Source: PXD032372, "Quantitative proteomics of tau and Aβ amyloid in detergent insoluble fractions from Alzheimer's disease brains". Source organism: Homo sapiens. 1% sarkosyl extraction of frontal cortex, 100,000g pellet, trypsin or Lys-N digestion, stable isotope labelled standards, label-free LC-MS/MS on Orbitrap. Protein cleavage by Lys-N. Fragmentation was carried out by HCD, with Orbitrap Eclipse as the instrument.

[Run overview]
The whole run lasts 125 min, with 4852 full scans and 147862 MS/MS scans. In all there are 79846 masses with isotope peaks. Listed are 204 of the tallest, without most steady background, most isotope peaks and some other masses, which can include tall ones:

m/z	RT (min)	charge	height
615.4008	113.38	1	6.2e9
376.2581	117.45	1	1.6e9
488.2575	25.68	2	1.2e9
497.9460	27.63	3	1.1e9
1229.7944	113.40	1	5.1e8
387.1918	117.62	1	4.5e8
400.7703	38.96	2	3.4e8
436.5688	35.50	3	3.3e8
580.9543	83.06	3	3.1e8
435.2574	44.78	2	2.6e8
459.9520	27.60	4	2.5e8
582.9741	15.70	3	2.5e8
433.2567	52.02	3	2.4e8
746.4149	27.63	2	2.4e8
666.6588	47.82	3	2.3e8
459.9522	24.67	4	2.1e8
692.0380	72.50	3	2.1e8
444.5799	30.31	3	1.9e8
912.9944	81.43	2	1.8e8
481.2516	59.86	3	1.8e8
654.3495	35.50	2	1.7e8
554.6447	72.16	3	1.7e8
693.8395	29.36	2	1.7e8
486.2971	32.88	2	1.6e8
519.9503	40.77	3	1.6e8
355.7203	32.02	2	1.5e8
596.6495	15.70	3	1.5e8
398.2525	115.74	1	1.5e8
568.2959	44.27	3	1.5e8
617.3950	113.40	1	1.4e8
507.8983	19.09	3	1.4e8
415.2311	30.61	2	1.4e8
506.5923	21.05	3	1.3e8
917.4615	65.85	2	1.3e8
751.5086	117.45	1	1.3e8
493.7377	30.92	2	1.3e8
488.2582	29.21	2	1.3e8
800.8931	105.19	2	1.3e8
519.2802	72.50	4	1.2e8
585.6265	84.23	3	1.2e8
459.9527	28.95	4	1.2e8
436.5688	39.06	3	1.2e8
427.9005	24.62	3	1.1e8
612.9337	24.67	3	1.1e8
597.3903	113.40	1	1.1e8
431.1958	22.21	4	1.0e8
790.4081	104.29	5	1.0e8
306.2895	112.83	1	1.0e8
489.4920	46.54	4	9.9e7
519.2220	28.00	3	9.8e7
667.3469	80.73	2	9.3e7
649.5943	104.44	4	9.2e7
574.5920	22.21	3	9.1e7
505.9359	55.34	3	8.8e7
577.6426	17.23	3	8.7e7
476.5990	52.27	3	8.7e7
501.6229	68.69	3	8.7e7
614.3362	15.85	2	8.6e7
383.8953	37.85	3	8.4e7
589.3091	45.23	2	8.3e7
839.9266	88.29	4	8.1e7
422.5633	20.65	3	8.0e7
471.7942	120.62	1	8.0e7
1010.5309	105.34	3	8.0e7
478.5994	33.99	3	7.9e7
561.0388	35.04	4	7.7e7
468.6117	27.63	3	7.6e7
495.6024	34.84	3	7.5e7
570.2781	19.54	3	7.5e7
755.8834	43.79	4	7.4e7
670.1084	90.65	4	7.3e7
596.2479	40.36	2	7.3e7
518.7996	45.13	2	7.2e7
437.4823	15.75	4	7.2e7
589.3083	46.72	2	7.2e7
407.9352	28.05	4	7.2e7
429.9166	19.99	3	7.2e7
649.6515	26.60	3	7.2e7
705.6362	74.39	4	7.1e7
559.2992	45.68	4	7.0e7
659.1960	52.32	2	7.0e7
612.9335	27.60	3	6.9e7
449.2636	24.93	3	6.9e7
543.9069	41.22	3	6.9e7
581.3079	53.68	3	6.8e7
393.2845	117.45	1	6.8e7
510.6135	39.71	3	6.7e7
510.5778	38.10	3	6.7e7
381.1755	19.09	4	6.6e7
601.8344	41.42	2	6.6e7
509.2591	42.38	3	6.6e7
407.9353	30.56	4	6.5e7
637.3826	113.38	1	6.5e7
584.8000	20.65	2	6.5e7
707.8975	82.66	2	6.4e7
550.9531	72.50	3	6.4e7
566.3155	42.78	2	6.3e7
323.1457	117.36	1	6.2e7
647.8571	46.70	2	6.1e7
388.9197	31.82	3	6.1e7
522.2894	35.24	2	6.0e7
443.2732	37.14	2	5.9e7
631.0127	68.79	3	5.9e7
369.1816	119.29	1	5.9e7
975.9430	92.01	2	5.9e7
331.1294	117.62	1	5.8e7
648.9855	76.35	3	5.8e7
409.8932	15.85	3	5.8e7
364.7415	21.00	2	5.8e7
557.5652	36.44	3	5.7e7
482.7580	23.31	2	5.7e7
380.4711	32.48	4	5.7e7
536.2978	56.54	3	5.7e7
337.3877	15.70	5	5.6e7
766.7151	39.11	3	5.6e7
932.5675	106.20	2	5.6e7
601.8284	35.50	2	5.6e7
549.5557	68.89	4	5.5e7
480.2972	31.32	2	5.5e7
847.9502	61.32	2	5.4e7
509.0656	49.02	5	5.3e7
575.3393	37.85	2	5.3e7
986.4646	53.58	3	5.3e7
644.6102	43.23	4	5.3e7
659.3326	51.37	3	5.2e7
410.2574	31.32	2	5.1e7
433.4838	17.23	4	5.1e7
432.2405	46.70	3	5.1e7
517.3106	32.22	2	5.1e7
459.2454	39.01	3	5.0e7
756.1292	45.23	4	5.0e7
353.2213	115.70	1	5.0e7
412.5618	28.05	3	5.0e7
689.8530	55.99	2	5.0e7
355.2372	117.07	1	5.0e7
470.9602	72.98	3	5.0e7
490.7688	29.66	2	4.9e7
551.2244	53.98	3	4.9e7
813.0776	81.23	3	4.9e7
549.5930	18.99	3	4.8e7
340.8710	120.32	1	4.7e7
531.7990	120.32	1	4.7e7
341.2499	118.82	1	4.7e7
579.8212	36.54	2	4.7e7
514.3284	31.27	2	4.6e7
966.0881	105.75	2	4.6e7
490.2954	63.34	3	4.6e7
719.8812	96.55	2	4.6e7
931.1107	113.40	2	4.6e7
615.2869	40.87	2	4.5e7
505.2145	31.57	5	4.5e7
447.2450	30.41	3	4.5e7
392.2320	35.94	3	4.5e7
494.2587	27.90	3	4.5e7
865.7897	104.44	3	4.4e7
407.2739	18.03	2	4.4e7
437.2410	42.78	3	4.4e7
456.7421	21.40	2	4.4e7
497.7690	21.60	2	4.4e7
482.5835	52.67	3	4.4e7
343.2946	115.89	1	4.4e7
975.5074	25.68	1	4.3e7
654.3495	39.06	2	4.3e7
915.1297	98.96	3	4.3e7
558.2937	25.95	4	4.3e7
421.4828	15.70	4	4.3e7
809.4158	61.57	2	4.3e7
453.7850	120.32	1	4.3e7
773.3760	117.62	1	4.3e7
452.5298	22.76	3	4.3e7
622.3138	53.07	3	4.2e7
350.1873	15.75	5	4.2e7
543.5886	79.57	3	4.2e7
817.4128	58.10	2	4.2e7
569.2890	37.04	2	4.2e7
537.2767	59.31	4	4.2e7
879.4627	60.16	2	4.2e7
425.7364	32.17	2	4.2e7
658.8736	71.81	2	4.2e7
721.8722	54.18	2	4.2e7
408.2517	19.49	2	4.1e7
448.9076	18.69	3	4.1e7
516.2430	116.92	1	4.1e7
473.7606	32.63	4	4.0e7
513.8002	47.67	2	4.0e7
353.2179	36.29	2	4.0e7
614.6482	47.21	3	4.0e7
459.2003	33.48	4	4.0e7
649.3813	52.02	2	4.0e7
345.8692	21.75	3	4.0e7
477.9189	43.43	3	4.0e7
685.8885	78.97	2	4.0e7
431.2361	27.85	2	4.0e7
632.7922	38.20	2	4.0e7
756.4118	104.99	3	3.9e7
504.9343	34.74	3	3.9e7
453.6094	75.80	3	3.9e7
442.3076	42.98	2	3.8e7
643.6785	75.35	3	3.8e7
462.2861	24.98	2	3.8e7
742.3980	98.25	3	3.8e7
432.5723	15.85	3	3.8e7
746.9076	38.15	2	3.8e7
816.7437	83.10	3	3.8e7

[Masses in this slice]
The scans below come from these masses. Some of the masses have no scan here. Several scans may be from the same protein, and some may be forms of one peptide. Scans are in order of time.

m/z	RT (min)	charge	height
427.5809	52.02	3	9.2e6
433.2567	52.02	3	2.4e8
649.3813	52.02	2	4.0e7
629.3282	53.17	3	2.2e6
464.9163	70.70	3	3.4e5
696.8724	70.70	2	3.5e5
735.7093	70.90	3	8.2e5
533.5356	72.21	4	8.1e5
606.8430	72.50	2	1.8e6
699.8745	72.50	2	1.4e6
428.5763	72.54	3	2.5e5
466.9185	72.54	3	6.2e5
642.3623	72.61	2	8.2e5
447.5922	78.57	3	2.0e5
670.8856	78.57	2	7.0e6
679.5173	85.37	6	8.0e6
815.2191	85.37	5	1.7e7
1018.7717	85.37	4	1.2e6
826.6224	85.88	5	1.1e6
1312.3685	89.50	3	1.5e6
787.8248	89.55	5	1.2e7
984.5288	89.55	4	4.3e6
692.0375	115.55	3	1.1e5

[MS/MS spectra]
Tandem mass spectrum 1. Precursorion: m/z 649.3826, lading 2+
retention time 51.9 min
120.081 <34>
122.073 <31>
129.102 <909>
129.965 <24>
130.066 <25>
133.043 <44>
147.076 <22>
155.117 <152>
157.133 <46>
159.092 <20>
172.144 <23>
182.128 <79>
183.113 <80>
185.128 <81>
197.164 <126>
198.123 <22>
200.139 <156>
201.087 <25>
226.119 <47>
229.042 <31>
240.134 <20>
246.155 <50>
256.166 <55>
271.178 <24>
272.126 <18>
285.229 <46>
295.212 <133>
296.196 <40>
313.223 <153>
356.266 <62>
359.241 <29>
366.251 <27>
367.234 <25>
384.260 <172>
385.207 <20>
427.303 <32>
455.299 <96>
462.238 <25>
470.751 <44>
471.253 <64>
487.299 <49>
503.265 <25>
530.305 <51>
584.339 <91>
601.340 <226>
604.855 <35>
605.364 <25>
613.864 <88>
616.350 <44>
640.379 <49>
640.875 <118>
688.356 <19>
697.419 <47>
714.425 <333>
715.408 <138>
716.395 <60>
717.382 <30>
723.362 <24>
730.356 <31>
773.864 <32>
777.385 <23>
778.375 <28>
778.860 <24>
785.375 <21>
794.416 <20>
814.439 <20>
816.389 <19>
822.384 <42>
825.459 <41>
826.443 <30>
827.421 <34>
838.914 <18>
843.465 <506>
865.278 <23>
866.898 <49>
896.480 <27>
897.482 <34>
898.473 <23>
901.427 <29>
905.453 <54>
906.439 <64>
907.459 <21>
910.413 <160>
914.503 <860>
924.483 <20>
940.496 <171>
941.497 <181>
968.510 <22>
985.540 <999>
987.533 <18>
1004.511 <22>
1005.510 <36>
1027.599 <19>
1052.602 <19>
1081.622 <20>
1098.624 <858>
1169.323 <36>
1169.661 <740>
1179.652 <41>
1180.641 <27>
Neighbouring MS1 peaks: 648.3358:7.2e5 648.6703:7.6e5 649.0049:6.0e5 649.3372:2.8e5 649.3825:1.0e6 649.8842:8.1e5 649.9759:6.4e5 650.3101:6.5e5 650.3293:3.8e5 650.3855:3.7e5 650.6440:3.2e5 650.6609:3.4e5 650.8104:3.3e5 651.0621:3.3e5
First choice: KALAAELNQLRA
ID confidence: 0.99
Alternatives: none
From: Glial fibrillary acidic protein (GFAP, P14136)
Annotated peaks: int(AL-CO) = 157.133, a2 = 172.144, b2-H2O = 182.128, b2-NH3 = 183.113, int(AL) = 185.128, b2 = 200.139, int(AE) = 201.087, y2 = 246.155, int(ALA) = 256.166, int(AAE) = 272.126, a3 = 285.229, b3-H2O = 295.212, b3-NH3 = 296.196, b3 = 313.223, a4 = 356.266, y3 = 359.241, b4-H2O = 366.251, b4-NH3 = 367.234, b4 = 384.260, int(LAAE) = 385.207, a5 = 427.303, b5 = 455.299, y4 = 487.299, b6 = 584.339, y5 = 601.340, b11^2 = 604.855, p-H2O^2 = 640.379, b7 = 697.419, y6 = 714.425, y7-H2O = 825.459, y7-NH3 = 826.443, y7 = 843.465, y8-NH3 = 897.482, y8 = 914.503, y9-NH3 = 968.510, y9 = 985.540, b10 = 1052.602, y10 = 1098.624, y11 = 1169.661
Likely interfering peptide: KITC[Carbamidomethyl]LC[Carbamidomethyl]QVPQNAANRGL (3+, m/z 648.34): b4 = 503.265, y5 = 530.305, b5 = 616.350, y9 = 940.496

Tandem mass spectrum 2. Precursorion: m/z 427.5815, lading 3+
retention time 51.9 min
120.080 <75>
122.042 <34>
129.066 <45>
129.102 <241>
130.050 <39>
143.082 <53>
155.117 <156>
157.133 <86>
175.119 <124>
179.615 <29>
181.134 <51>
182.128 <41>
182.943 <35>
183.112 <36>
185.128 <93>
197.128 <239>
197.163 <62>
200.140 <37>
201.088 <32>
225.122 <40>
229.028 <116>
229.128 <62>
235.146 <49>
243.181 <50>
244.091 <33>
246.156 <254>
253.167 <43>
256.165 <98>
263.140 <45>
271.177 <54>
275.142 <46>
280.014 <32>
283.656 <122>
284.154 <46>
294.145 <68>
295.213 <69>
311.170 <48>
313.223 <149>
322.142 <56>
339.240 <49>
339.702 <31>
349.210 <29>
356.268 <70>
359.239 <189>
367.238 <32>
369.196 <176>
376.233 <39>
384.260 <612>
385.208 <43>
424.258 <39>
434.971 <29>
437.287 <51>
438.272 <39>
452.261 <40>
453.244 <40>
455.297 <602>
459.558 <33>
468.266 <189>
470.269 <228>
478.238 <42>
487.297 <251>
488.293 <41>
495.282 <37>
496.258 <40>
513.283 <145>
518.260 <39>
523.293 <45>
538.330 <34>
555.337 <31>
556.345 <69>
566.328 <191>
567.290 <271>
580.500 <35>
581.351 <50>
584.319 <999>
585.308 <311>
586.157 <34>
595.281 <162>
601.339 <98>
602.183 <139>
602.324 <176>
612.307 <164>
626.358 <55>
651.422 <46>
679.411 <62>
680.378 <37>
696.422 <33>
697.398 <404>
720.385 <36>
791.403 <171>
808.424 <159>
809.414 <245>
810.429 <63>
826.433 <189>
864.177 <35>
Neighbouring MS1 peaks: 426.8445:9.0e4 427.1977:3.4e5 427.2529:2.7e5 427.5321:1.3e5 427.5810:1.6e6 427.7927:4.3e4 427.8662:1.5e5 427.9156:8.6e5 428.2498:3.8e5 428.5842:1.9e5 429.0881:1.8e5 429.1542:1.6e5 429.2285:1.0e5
Relative to scan 1, this peptide measures about 17.03 Da lighter. The peaks in common include that scan's b2, b3, b4, b5, y2 and y3. Shifted by that mass: that scan's y4 to 470.269, y5 to 584.319, y6 to 697.398, y7 to 826.433.
First choice: KALAAELNQ[Ammonia-loss]LRA
ID confidence: 0.60
Alternatives: KALAAELN[Ammonia-loss]QLRA (0.15)
From: Glial fibrillary acidic protein (GFAP, P14136), if the peptide is right
Annotated peaks (top candidate): int(AA) = 143.082, int(AL-CO) = 157.133, b2-H2O = 182.128, b2-NH3 = 183.112, int(AL) = 185.128, int(Q[Ammonia-loss]L-CO) = 197.128, b2 = 200.140, int(AE) = 201.088, int(Q[Ammonia-loss]L) = 225.122, y2-NH3 = 229.128, y2 = 246.156, int(ALA) = 256.165, b3-H2O = 295.213, b3 = 313.223, a4 = 356.268, y3 = 359.239, b4-NH3 = 367.238, b4 = 384.260, int(LAAE) = 385.208, b5-H2O = 437.287, b5-NH3 = 438.272, y4-H2O = 452.261, y4-NH3 = 453.244, b5 = 455.297, y4 = 470.269, b6-H2O = 566.328, y5-NH3 = 567.290, y5 = 584.319, b7-H2O = 679.411, y6-NH3 = 680.378, y6 = 697.398, y7-H2O = 808.424, y7-NH3 = 809.414, y7 = 826.433

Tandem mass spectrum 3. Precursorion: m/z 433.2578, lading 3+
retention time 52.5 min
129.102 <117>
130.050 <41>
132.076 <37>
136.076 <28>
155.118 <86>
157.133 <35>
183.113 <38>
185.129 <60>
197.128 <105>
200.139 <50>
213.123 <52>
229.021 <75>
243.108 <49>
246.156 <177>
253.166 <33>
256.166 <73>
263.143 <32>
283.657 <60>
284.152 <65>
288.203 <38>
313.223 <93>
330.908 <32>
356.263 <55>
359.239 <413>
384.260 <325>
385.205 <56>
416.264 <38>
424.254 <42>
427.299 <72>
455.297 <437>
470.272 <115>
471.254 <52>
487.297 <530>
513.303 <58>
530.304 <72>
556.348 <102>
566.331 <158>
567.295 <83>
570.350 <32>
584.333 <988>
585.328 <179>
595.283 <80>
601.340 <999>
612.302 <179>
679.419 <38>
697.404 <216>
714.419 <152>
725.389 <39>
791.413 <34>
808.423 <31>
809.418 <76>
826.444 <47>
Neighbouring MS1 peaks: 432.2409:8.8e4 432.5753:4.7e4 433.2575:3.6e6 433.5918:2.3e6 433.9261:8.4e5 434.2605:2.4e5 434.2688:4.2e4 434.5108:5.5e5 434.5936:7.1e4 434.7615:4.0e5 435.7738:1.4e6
Same neutral mass as scan 1, in a different charge state. Recurring here: scan 1's b4, b5, b6, y2, y3, y4, y5 and y6.
First choice: KALAAELNQLRA
ID confidence: 0.99
Alternatives: none
From: Glial fibrillary acidic protein (GFAP, P14136)
Annotated peaks: int(AL-CO) = 157.133, b2-NH3 = 183.113, int(AL) = 185.129, b2 = 200.139, int(NQ) = 243.108, y2 = 246.156, int(ALA) = 256.166, b3 = 313.223, a4 = 356.263, y3 = 359.239, b4 = 384.260, int(LAAE) = 385.205, a5 = 427.299, b5 = 455.297, y4 = 487.297, a6 = 556.348, b6-H2O = 566.331, b6 = 584.333, y11^2 = 585.328, y5 = 601.340, b7-H2O = 679.419, y6-NH3 = 697.404, y6 = 714.419, y7-NH3 = 826.444

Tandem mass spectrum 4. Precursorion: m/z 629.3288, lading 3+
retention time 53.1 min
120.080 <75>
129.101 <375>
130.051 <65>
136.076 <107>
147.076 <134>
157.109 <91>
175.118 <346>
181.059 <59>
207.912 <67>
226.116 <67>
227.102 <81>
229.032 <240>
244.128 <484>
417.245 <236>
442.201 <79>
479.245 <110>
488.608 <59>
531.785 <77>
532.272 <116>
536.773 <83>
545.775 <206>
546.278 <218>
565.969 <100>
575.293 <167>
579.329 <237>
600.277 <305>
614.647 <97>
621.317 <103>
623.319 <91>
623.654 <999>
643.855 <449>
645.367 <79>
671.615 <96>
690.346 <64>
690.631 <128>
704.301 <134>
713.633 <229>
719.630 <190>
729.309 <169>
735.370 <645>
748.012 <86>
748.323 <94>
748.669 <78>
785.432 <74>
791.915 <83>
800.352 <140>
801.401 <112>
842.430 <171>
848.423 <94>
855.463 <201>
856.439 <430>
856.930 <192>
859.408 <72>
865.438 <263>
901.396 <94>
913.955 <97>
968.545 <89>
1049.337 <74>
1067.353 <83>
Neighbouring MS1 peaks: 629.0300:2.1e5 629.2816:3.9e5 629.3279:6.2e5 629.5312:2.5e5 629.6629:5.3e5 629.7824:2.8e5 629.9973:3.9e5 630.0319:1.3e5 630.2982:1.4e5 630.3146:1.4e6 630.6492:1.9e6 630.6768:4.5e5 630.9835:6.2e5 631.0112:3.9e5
First choice: RQEADEATLARLDLER
ID confidence: 0.99
Alternatives: none
From: Glial fibrillary acidic protein (GFAP, P14136)
Annotated peaks: y1-H2O = 157.109, y1 = 175.118, y3 = 417.245, b8-H2O^2 = 442.201, y4 = 532.272, y10^2 = 579.329, b5 = 600.277, b11^2 = 621.317, p-H2O^3 = 623.319, p-NH3^3 = 623.654, y11^2 = 643.855, y5 = 645.367, b6 = 729.309, b13^2 = 735.370, b14^2 = 791.915, b7 = 800.352, y14^2 = 801.401, y7-NH3 = 855.463, b15^2 = 856.439, y15-NH3^2 = 856.930, y15^2 = 865.438, b8 = 901.396, y8-NH3 = 968.545

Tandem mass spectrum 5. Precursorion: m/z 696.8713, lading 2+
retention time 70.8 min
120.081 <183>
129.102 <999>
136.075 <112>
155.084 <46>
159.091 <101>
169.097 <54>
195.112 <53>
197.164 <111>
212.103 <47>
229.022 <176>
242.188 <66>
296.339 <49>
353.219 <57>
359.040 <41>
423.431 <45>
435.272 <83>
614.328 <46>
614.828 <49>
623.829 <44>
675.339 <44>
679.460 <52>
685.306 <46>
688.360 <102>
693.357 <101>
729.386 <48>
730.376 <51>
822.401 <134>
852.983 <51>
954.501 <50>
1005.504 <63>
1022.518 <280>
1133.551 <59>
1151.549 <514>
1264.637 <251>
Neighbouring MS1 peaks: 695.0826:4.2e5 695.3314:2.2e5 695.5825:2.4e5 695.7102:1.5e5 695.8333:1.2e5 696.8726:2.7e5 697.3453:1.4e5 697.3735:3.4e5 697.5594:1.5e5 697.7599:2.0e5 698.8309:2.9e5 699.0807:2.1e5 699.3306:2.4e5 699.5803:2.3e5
First choice: KIESLEEEIRF
ID confidence: 0.99
Alternatives: none
From: Glial fibrillary acidic protein (GFAP, P14136)
Annotated peaks: immonium F = 120.081, b2 = 242.188, b3-H2O = 353.219, y3 = 435.272, b10^2 = 614.328, b10^2 13C = 614.828, y10-H2O^2 = 623.829, y5-H2O = 675.339, p-NH3^2 = 688.360, y5 = 693.357, y6 = 822.401, y8-NH3 = 1005.504, y8 = 1022.518, y9-H2O = 1133.551, y9 = 1151.549, y10 = 1264.637

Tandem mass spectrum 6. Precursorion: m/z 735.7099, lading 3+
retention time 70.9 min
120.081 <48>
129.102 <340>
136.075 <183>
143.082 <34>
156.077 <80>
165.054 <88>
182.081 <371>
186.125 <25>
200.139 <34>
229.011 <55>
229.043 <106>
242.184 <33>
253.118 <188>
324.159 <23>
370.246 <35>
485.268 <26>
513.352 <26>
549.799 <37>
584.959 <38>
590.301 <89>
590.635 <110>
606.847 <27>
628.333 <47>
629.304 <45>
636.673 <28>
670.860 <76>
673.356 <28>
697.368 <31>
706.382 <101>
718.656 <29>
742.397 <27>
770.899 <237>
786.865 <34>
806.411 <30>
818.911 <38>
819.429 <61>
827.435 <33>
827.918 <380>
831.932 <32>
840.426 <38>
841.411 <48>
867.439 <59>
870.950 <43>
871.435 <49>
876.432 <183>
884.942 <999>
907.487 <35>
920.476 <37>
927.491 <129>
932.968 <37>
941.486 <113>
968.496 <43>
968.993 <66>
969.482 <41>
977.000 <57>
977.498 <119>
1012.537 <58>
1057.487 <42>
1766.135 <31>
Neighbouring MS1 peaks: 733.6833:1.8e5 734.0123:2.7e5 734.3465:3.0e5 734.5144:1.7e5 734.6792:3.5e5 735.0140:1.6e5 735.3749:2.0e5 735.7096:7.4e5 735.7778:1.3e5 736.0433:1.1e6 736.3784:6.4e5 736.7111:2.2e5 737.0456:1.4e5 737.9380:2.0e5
First choice: KLQDETNLRLEAENNLAAY
ID confidence: 0.99
Alternatives: none
From: Glial fibrillary acidic protein (GFAP, P14136)
Annotated peaks: immonium Y = 136.075, int(AA) = 143.082, y1 = 182.081, b2 = 242.184, y2 = 253.118, y3 = 324.159, b3 = 370.246, b4 = 485.268, b9^2 = 549.799, b11^2 = 670.860, b12-H2O^2 = 697.368, b12^2 = 706.382, b13^2 = 770.899, b14-H2O^2 = 818.911, b14^2 = 827.918, b15-NH3^2 = 876.432, b15^2 = 884.942, b16-NH3^2 = 932.968, b16^2 = 941.486, b17-NH3^2 = 968.496, b17-NH3^2 13C = 968.993, b17^2 = 977.000, b17^2 13C = 977.498, b18^2 = 1012.537

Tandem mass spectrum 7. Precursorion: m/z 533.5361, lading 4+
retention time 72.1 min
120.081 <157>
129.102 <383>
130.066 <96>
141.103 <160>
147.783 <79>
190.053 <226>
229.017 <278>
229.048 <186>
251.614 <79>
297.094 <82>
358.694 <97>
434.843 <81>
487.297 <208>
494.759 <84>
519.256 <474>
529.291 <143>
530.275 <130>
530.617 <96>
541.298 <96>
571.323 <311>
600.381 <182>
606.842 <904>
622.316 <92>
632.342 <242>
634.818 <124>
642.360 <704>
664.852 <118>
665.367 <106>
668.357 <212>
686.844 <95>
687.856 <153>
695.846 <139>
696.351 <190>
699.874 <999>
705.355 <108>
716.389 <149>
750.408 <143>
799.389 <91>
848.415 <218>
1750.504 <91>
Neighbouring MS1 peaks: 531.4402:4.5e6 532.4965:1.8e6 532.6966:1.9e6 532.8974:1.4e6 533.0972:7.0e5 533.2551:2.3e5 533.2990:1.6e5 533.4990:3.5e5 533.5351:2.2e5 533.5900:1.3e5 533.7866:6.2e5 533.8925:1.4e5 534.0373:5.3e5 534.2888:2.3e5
First choice: KFAD[Carbamidomethyl]LTDAAARNAELLRQA
ID confidence: 0.65
Alternatives: [Carbamidomethyl]-KFADLTDAAARNAELLRQA (0.05)
From: Glial fibrillary acidic protein (GFAP, P14136), if the peptide is right
Annotated peaks (top candidate): immonium F = 120.081, b4-NH3^2 = 251.614, y4 = 487.297, b4 = 519.256, y10^2 = 571.323, y5 = 600.381, y11^2 = 606.842, b5 = 632.342, y12^2 = 642.360, y13^2 = 699.874, y14^2 = 750.408, b7 = 848.415

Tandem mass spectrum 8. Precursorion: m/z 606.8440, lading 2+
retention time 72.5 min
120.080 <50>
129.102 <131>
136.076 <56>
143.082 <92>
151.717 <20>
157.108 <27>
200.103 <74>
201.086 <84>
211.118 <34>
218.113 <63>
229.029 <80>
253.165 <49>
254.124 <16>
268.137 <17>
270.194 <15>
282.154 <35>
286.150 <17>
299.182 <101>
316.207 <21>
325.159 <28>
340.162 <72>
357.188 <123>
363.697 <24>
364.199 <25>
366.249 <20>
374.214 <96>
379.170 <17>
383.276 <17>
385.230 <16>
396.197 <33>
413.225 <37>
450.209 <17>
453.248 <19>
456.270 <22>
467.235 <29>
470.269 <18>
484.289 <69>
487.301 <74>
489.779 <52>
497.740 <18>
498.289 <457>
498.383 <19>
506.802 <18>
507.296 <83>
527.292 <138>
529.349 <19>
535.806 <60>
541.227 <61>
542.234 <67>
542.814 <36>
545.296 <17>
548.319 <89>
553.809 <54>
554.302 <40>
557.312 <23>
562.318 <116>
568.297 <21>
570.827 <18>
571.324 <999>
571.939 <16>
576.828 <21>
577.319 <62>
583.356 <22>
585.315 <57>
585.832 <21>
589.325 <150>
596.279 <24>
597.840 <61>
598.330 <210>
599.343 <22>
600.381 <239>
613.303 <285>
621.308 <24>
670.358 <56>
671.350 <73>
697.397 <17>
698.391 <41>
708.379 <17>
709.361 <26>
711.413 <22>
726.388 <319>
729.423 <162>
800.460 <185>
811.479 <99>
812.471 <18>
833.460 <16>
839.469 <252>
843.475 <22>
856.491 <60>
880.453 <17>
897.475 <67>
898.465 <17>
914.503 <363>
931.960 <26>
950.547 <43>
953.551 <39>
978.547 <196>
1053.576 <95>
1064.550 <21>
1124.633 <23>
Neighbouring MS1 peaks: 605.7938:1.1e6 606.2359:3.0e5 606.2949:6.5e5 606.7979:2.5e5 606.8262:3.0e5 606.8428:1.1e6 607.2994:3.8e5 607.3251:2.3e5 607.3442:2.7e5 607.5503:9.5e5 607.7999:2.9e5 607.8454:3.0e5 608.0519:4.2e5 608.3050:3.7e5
First choice: AARNAELLRQA
ID confidence: 0.99
Alternatives: none
From: Glial fibrillary acidic protein (GFAP, P14136)
Annotated peaks: b2 = 143.082, y2-H2O = 200.103, y2-NH3 = 201.086, y2 = 218.113, int(LR) = 270.194, b3-NH3 = 282.154, b3 = 299.182, y3-NH3 = 357.188, b7^2 = 363.697, y3 = 374.214, int(LLR) = 383.276, a4 = 385.230, b4-NH3 = 396.197, b4 = 413.225, b5-NH3 = 467.235, y4-NH3 = 470.269, y4 = 487.301, b9-NH3^2 = 489.779, b9^2 = 498.289, y9-NH3^2 = 527.292, y9^2 = 535.806, b10-NH3^2 = 553.809, b10^2 = 562.318, y10^2 = 571.324, y5-NH3 = 583.356, b6-NH3 = 596.279, p-H2O^2 = 597.840, p-NH3^2 = 598.330, y5 = 600.381, b6 = 613.303, a7 = 698.391, b7-H2O = 708.379, b7-NH3 = 709.361, y6-H2O = 711.413, b7 = 726.388, y6 = 729.423, y7 = 800.460, a8 = 811.479, b8 = 839.469, y8-NH3 = 897.475, y8 = 914.503, b9-NH3 = 978.547, y9-NH3 = 1053.576

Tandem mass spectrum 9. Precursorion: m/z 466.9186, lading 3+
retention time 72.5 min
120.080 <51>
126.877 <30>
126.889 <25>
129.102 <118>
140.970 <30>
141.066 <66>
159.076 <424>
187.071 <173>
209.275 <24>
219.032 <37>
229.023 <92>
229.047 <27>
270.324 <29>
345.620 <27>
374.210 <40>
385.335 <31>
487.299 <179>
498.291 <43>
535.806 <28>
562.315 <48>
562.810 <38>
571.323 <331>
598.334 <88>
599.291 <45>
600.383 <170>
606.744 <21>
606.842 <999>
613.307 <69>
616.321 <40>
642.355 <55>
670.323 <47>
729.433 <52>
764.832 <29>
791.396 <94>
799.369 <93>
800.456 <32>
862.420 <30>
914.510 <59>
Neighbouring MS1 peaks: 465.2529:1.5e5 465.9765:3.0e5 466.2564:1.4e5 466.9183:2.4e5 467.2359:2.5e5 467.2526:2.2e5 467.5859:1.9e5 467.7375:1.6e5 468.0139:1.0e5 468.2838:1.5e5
Compared with scan 8, the neutral mass is about 186.06 Da heavier. Shared peaks include that scan's y3, y4, y5, y6, y7, y8, y9^2 and y10^2. Moved by the same mass: scan 8's b4 to 599.291 (b6 here), b6 to 799.369 (b8 here).
First choice: DAAARNAELLRQA
ID confidence: 0.99
Alternatives: none
From: Glial fibrillary acidic protein (GFAP, P14136)
Annotated peaks: a2 = 159.076, b2 = 187.071, y3 = 374.210, y4 = 487.299, y9^2 = 535.806, y10-H2O^2 = 562.315, y10-NH3^2 = 562.810, y10^2 = 571.323, y11-NH3^2 = 598.334, b6 = 599.291, y5 = 600.383, y11^2 = 606.842, y12^2 = 642.355, b7 = 670.323, y6 = 729.433, b8 = 799.369, y7 = 800.456, y8 = 914.510

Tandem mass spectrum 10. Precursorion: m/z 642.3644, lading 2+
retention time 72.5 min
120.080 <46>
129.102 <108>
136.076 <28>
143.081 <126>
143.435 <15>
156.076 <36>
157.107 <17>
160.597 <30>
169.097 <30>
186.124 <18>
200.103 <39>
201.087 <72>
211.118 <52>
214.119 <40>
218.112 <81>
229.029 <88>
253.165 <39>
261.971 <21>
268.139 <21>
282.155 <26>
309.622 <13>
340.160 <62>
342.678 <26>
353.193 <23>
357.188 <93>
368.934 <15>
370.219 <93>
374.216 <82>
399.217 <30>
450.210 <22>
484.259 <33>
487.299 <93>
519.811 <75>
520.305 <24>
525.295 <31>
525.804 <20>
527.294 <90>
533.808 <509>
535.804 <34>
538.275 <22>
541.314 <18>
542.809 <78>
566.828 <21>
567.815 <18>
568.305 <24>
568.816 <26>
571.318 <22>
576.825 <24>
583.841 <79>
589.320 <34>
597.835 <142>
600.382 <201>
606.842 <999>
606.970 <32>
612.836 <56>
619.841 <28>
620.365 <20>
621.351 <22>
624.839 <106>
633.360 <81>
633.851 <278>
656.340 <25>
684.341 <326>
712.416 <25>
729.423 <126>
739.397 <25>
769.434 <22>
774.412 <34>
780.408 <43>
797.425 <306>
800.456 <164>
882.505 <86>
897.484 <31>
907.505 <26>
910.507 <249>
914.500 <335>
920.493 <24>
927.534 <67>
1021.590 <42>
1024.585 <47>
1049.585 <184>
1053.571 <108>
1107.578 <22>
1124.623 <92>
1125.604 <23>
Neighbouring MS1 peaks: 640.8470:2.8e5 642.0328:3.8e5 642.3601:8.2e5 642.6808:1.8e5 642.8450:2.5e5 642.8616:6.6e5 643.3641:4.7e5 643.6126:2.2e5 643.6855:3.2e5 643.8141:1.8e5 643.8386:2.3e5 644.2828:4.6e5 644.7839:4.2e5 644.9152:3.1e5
Against scan 8, this peptide measures about 71.04 Da heavier. Shared peaks include scan 8's y3, y4, y5, y6, y7, y8, y9^2 and y10^2. Moved by the same mass, divided by the ion's charge: scan 8's b3 to 370.219 (b4 here), b4 to 484.259 (b5 here), b6 to 684.341 (b7 here), b7 to 797.425 (b8 here), b7^2 to 399.217 (b8^2 here).
First choice: AAARNAELLRQA
ID confidence: 0.99
Alternatives: none
From: Glial fibrillary acidic protein (GFAP, P14136)
Annotated peaks: b2 = 143.081, a3 = 186.124, y2-H2O = 200.103, y2-NH3 = 201.087, b3 = 214.119, y2 = 218.112, b7^2 = 342.678, b4-NH3 = 353.193, y3-NH3 = 357.188, b4 = 370.219, y3 = 374.216, b8^2 = 399.217, b5 = 484.259, y4 = 487.299, b10-NH3^2 = 525.295, y9-NH3^2 = 527.294, b10^2 = 533.808, y9^2 = 535.804, b6-NH3 = 538.275, y10^2 = 571.318, b11-NH3^2 = 589.320, b11^2 = 597.835, y5 = 600.382, y11^2 = 606.842, p-H2O^2 = 633.360, p-NH3^2 = 633.851, b7 = 684.341, y6 = 729.423, a8 = 769.434, b8-NH3 = 780.408, b8 = 797.425, y7 = 800.456, y8-NH3 = 897.484, b9 = 910.507, y8 = 914.500, b10-NH3 = 1049.585, y9-NH3 = 1053.571, y10-NH3 = 1124.623

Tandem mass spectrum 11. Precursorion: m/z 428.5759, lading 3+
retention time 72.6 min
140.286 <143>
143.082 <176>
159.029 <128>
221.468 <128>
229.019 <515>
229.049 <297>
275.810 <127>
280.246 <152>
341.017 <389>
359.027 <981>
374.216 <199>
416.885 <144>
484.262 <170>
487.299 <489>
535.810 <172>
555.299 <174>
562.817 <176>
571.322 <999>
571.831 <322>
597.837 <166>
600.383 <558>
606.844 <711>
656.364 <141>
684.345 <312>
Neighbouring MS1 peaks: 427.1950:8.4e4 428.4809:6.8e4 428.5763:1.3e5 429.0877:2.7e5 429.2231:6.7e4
The same neutral mass as scan 10, at another charge and at about the same time. Recurring here: that scan's b7, b11^2, y3, y4, y5, y9^2, y10^2 and y11^2.
First choice: AAARNAELLRQA
ID confidence: 0.99
Alternatives: none
From: Glial fibrillary acidic protein (GFAP, P14136)
Annotated peaks: b2 = 143.082, y3 = 374.216, b5 = 484.262, y4 = 487.299, y9^2 = 535.810, b6 = 555.299, y10-NH3^2 = 562.817, y10^2 = 571.322, b11^2 = 597.837, y5 = 600.383, y11^2 = 606.844, b7 = 684.345

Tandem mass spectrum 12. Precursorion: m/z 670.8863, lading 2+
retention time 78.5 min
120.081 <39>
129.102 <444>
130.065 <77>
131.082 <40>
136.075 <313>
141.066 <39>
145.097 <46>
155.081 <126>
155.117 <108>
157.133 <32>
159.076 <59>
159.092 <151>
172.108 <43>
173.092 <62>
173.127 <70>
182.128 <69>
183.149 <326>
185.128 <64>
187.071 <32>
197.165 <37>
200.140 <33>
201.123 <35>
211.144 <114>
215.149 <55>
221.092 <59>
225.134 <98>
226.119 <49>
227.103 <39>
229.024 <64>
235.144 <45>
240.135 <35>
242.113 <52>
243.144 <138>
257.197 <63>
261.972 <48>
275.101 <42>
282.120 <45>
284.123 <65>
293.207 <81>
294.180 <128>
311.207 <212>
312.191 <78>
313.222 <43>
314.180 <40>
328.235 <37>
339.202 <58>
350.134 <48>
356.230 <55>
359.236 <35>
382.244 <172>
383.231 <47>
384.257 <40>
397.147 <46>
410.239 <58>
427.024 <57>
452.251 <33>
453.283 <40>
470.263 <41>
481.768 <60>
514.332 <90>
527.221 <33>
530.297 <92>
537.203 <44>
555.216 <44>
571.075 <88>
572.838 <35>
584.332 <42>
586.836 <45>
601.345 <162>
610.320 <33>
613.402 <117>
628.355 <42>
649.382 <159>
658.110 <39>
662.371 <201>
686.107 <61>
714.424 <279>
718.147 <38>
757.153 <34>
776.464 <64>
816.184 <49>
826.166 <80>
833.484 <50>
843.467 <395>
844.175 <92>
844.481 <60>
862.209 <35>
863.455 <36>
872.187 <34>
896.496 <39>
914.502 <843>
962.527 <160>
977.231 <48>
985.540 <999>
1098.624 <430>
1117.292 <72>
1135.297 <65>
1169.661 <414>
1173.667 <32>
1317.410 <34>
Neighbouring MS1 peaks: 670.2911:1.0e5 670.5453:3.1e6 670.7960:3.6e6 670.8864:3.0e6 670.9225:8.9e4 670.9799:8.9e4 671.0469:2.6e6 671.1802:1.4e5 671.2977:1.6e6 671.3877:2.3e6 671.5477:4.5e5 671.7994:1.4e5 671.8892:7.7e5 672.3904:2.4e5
Compared with scan 3, this peptide measures about 43.01 Da heavier. Recurring here: that scan's y3, y5 and y6. Shifted by that mass: scan 3's b2 to 243.144, b3 to 356.230.
First choice: [Carbamyl]-KALAAELNQLRA
ID confidence: 0.90
Alternatives: none
From: Glial fibrillary acidic protein (GFAP, P14136)
Annotated peaks: int(AL-CO) = 157.133, b1 = 172.108, int(AL) = 185.128, a2 = 215.149, b2-H2O = 225.134, b2-NH3 = 226.119, b2 = 243.144, a3 = 328.235, b3-NH3 = 339.202, b3 = 356.230, y3 = 359.236, b4-NH3 = 410.239, y5 = 601.345, b6-NH3 = 610.320, p-NH3^2 = 662.371, y6 = 714.424, y7 = 843.467, y8-H2O = 896.496, y8 = 914.502, y9 = 985.540, y10 = 1098.624, y11 = 1169.661

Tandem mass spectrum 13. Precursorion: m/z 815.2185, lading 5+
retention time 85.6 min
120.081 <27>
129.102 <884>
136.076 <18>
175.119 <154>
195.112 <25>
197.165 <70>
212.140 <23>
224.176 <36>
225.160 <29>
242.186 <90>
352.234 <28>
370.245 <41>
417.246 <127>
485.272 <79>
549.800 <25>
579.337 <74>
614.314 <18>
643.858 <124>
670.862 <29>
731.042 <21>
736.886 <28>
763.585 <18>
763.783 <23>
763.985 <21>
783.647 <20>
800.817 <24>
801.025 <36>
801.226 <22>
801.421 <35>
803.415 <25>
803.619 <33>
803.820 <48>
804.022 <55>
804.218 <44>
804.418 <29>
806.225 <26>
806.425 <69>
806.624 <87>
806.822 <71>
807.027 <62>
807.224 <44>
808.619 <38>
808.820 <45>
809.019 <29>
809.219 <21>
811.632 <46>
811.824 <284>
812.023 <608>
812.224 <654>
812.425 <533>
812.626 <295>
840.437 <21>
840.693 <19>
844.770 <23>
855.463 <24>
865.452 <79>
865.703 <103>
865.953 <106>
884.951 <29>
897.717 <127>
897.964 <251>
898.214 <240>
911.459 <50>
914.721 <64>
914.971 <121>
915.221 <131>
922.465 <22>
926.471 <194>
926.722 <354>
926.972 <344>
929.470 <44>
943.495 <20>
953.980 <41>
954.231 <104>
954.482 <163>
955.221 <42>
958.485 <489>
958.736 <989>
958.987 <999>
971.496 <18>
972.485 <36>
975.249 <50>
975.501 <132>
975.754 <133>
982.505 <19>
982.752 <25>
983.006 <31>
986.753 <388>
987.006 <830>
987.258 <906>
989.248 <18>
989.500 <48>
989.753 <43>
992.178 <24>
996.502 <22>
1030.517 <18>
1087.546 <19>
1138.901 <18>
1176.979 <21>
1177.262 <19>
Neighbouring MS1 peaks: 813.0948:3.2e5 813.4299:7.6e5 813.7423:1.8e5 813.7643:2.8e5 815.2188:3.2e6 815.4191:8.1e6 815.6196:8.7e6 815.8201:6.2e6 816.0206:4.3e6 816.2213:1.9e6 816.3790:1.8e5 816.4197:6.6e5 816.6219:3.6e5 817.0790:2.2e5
Against scan 6, the neutral mass is about 1866.95 Da heavier. The peaks in common include that scan's b2, b3, b4, b9^2, b11^2 and b15^2.
First choice: KLQDETNLRLEAENNLAAYRQEADEATLARLDLER
ID confidence: 0.90
Alternatives: none
From: Glial fibrillary acidic protein (GFAP, P14136)
Annotated peaks: immonium Y = 136.076, y1 = 175.119, b2-H2O = 224.176, b2-NH3 = 225.160, b2 = 242.186, b3-H2O = 352.234, b3 = 370.245, y3 = 417.246, b4 = 485.272, b9^2 = 549.800, y10^2 = 579.337, b5 = 614.314, y11^2 = 643.858, b11^2 = 670.862, y19^3 = 731.042, y13^2 = 736.886, y14^2 = 801.421, p-H2O^5 = 811.632, p-NH3^5 = 811.824, p-NH3^5 13C = 812.023, p-NH3^5 13C2 = 812.224, p-NH3^5 13C3 = 812.425, y22^3 = 844.770, y7-NH3 = 855.463, y15^2 = 865.452, y15^2 13C = 865.953, b15^2 = 884.951, y24^3 = 911.459, b24^3 = 929.470, y16^2 = 943.495, y25^3 = 954.482, b25^3 = 972.485, y26^3 = 992.178, y19-NH3^2 = 1087.546

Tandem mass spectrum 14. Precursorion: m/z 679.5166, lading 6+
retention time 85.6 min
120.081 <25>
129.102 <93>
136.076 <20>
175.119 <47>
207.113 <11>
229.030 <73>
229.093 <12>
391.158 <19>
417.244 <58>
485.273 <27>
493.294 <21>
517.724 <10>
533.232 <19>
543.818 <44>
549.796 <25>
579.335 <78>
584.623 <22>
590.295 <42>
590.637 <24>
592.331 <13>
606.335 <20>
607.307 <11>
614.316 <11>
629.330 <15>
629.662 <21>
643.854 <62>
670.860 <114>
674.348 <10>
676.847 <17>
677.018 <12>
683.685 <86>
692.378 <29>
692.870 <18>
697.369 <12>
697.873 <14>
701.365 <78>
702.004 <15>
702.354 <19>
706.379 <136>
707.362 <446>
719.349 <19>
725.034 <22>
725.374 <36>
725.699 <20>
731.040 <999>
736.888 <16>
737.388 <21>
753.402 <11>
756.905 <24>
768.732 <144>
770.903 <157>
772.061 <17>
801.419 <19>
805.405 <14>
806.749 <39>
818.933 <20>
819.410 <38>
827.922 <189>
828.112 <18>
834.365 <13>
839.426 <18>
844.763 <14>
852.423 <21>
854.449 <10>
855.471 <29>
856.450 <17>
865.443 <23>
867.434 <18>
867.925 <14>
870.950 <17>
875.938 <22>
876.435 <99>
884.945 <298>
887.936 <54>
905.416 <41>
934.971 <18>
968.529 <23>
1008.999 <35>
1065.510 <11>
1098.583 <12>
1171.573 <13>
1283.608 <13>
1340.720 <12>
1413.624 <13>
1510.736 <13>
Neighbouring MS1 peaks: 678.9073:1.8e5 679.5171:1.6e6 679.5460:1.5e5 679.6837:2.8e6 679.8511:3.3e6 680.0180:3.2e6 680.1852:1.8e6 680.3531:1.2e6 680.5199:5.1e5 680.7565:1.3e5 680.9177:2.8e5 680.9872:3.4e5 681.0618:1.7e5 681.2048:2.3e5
Same neutral mass as scan 13, in a different charge state and at about the same time. Shared peaks include scan 13's y3, y10^2, y11^2, y13^2, y14^2, y15^2, y19^3 and y22^3.
First choice: KLQDETNLRLEAENNLAAYRQEADEATLARLDLER
ID confidence: 0.99
Alternatives: none
From: Glial fibrillary acidic protein (GFAP, P14136)
Annotated peaks: immonium Y = 136.076, y1 = 175.119, int(NN) = 229.093, y3 = 417.244, b4 = 485.273, y8^2 = 493.294, y9^2 = 543.818, b9^2 = 549.796, y10^2 = 579.335, b15^3 = 590.295, b10^2 = 606.335, b5 = 614.316, y16^3 = 629.330, y16^3 13C = 629.662, y11^2 = 643.854, b11^2 = 670.860, y17^3 = 683.685, y12-NH3^2 = 692.870, b12-H2O^2 = 697.369, b12-NH3^2 = 697.873, y12^2 = 701.365, b12^2 = 706.379, y18^3 = 707.362, y19^3 = 731.040, y13^2 = 736.888, y13^2 13C = 737.388, y20^3 = 768.732, b13^2 = 770.903, y14^2 = 801.419, y21^3 = 806.749, b14-H2O^2 = 818.933, b14-NH3^2 = 819.410, b14^2 = 827.922, y22^3 = 844.763, y7-NH3 = 855.471, y15-H2O^2 = 856.450, y15^2 = 865.443, b22^3 = 867.434, b15-H2O^2 = 875.938, b15-NH3^2 = 876.435, b15^2 = 884.945, y16-NH3^2 = 934.971, b9 = 1098.583, b11 = 1340.720

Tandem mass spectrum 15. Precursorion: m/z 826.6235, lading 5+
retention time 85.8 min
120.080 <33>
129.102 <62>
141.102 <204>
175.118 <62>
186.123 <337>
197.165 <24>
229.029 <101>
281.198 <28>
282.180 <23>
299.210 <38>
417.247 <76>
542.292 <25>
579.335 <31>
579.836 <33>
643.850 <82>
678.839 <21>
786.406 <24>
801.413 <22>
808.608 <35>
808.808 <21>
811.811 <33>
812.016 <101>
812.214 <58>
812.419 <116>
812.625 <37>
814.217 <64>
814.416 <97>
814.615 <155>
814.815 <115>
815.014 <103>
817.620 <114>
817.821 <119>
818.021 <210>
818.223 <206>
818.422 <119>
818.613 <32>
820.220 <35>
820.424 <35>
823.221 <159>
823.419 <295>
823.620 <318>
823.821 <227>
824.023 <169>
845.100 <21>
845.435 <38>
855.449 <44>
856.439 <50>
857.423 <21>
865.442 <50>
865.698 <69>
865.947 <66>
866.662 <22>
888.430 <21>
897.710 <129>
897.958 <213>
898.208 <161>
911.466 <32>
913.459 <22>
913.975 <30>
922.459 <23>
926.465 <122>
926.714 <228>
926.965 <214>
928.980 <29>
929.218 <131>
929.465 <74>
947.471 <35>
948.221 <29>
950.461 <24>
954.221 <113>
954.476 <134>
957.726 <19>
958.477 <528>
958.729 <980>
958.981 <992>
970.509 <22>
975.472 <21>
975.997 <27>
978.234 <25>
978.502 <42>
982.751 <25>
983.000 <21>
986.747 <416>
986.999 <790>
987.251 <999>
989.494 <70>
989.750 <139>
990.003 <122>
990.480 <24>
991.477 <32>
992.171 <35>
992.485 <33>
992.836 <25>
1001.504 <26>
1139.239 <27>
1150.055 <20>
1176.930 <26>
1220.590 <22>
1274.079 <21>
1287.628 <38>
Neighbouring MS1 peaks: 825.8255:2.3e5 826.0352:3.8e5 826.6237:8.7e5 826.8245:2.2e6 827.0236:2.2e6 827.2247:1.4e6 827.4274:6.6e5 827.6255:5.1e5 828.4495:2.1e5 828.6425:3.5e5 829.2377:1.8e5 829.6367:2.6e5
First choice: K[Carbamidomethyl]LQDETNLRLEAENNLAAYRQEADEATLARLDLER
ID confidence: 0.30
Alternatives: [Carbamidomethyl]-KLQDETNLRLEAENNLAAYRQEADEATLARLDLER (0.10)
From: Glial fibrillary acidic protein (GFAP, P14136), if the peptide is right
Annotated peaks (top candidate): b2-H2O^2 = 141.102, y1 = 175.118, b2-H2O = 281.198, b2-NH3 = 282.180, b2 = 299.210, y3 = 417.247, b4 = 542.292, y10^2 = 579.335, y10^2 13C = 579.836, y11^2 = 643.850, y14^2 = 801.413, p-NH3^5 = 823.221, p-NH3^5 13C = 823.419, p-NH3^5 13C2 = 823.620, p-NH3^5 13C3 = 823.821, b14^2 = 856.439, y15^2 = 865.442, y15^2 13C = 865.947, y24^3 = 911.466, b15^2 = 913.459, y25^3 = 954.476, b25^3 = 991.477, y26^3 = 992.171

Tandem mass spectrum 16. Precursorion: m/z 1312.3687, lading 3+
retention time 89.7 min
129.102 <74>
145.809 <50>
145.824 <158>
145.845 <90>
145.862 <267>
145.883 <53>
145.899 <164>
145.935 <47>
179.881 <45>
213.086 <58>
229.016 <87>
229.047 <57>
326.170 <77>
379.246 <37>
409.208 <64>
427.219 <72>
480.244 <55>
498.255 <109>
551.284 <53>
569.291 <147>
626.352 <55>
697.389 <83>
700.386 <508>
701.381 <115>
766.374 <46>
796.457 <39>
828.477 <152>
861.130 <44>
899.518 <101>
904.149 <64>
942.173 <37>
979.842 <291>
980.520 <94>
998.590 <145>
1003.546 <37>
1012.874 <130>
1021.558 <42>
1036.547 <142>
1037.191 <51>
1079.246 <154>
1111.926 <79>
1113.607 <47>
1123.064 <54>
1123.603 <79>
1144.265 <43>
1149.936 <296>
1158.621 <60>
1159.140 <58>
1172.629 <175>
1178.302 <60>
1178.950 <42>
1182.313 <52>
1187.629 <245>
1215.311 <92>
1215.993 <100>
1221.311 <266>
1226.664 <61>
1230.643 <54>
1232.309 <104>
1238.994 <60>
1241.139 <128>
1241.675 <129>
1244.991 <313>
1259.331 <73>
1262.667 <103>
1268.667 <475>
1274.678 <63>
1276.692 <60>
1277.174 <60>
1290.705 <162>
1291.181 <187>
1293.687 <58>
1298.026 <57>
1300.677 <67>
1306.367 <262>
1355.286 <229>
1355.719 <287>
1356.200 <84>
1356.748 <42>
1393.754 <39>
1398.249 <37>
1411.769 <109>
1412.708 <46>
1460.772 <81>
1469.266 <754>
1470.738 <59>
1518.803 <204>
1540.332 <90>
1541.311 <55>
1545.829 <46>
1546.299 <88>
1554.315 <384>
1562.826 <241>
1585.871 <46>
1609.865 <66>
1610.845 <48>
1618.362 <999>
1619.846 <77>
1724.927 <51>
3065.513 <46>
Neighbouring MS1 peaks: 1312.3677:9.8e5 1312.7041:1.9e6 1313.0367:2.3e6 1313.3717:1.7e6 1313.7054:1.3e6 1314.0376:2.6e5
First choice: KIHEEEVRELQEQLARQQVHVELDVAKPDLTAAL
ID confidence: 0.90
Alternatives: none
From: Glial fibrillary acidic protein (GFAP, P14136)
Annotated peaks: int(PDL) = 326.170, b3 = 379.246, int(PDLT) = 427.219, int(PDLTA) = 498.255, int(PDLTAA) = 569.291, y7 = 700.386, b6 = 766.374, y8 = 828.477, y9 = 899.518, y10 = 998.590, b8-H2O = 1003.546, b8 = 1021.558, y11 = 1113.607, b19^2 = 1172.629, b20^2 = 1241.139, b21^2 = 1290.705, p-H2O^3 = 1306.367, y13 = 1355.719, b23^2 = 1411.769, b24-NH3^2 = 1460.772, b24^2 = 1469.266, b25^2 = 1518.803, b26-NH3^2 = 1545.829, b26^2 = 1554.315, b27-NH3^2 = 1609.865, b27^2 = 1618.362

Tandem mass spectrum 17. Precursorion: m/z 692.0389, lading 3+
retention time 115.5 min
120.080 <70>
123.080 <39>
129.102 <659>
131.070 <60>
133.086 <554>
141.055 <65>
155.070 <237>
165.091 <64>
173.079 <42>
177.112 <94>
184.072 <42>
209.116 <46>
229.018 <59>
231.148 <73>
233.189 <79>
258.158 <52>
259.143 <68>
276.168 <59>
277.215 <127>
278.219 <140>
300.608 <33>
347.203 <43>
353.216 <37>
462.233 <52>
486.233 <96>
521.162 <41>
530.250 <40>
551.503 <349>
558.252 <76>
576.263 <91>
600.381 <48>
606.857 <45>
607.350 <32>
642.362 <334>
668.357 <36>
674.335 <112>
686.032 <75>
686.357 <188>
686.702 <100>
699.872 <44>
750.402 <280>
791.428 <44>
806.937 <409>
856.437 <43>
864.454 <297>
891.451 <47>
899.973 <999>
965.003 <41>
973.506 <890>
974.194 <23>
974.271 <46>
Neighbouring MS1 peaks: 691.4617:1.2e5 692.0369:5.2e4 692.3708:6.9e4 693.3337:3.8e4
First choice: KFADLTDAAARNAELLRQA
ID confidence: 0.90
Alternatives: none
From: Glial fibrillary acidic protein (GFAP, P14136)
Annotated peaks: immonium F = 120.080, b2-H2O = 258.158, b2-NH3 = 259.143, b2 = 276.168, b3 = 347.203, b4 = 462.233, y5 = 600.381, y12^2 = 642.362, p-H2O^3 = 686.032, p-NH3^3 = 686.357, y13^2 = 699.872, y14^2 = 750.402, y15^2 = 806.937, y16^2 = 864.454, y17-NH3^2 = 891.451, y17^2 = 899.973, y18-NH3^2 = 965.003, y18^2 = 973.506

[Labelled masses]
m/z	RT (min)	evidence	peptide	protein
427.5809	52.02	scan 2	KALAAELNQ[Ammonia-loss]LRA (uncertain)	GFAP, if the peptide is right
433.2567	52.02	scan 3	KALAAELNQLRA	GFAP
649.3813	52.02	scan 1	KALAAELNQLRA	GFAP
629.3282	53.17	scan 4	RQEADEATLARLDLER	GFAP
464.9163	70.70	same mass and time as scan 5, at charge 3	KIESLEEEIRF	GFAP
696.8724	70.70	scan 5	KIESLEEEIRF	GFAP
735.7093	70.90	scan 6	KLQDETNLRLEAENNLAAY	GFAP
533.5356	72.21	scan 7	KFAD[Carbamidomethyl]LTDAAARNAELLRQA (uncertain)	GFAP, if the peptide is right
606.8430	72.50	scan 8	AARNAELLRQA	GFAP
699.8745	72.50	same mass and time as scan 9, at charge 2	DAAARNAELLRQA	GFAP
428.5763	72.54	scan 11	AAARNAELLRQA	GFAP
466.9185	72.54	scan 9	DAAARNAELLRQA	GFAP
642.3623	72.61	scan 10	AAARNAELLRQA	GFAP
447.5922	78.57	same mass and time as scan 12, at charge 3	[Carbamyl]-KALAAELNQLRA	GFAP
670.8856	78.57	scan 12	[Carbamyl]-KALAAELNQLRA	GFAP
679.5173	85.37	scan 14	KLQDETNLRLEAENNLAAYRQEADEATLARLDLER	GFAP
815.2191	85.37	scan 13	KLQDETNLRLEAENNLAAYRQEADEATLARLDLER	GFAP
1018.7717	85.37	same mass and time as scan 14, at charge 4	KLQDETNLRLEAENNLAAYRQEADEATLARLDLER	GFAP
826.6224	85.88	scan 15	K[Carbamidomethyl]LQDETNLRLEAENNLAAYRQEADEATLARLDLER (only a guess)	GFAP, if the peptide is right
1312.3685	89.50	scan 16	KIHEEEVRELQEQLARQQVHVELDVAKPDLTAAL	GFAP
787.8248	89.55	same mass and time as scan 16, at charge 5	KIHEEEVRELQEQLARQQVHVELDVAKPDLTAAL	GFAP
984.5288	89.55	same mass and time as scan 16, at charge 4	KIHEEEVRELQEQLARQQVHVELDVAKPDLTAAL	GFAP
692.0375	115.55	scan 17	KFADLTDAAARNAELLRQA	GFAP

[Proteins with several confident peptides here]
- Scans 1, 3, 4, 5, 6, 8, 9, 10, 11, 12, 13, 14, 16 and 17: 10 peptides of Glial fibrillary acidic protein (GFAP, P14136). These scans cover residues 95-106, 154-199, 202-235 and 260-278 of its 432 residues. Scans 2, 7 and 15 may belong here too.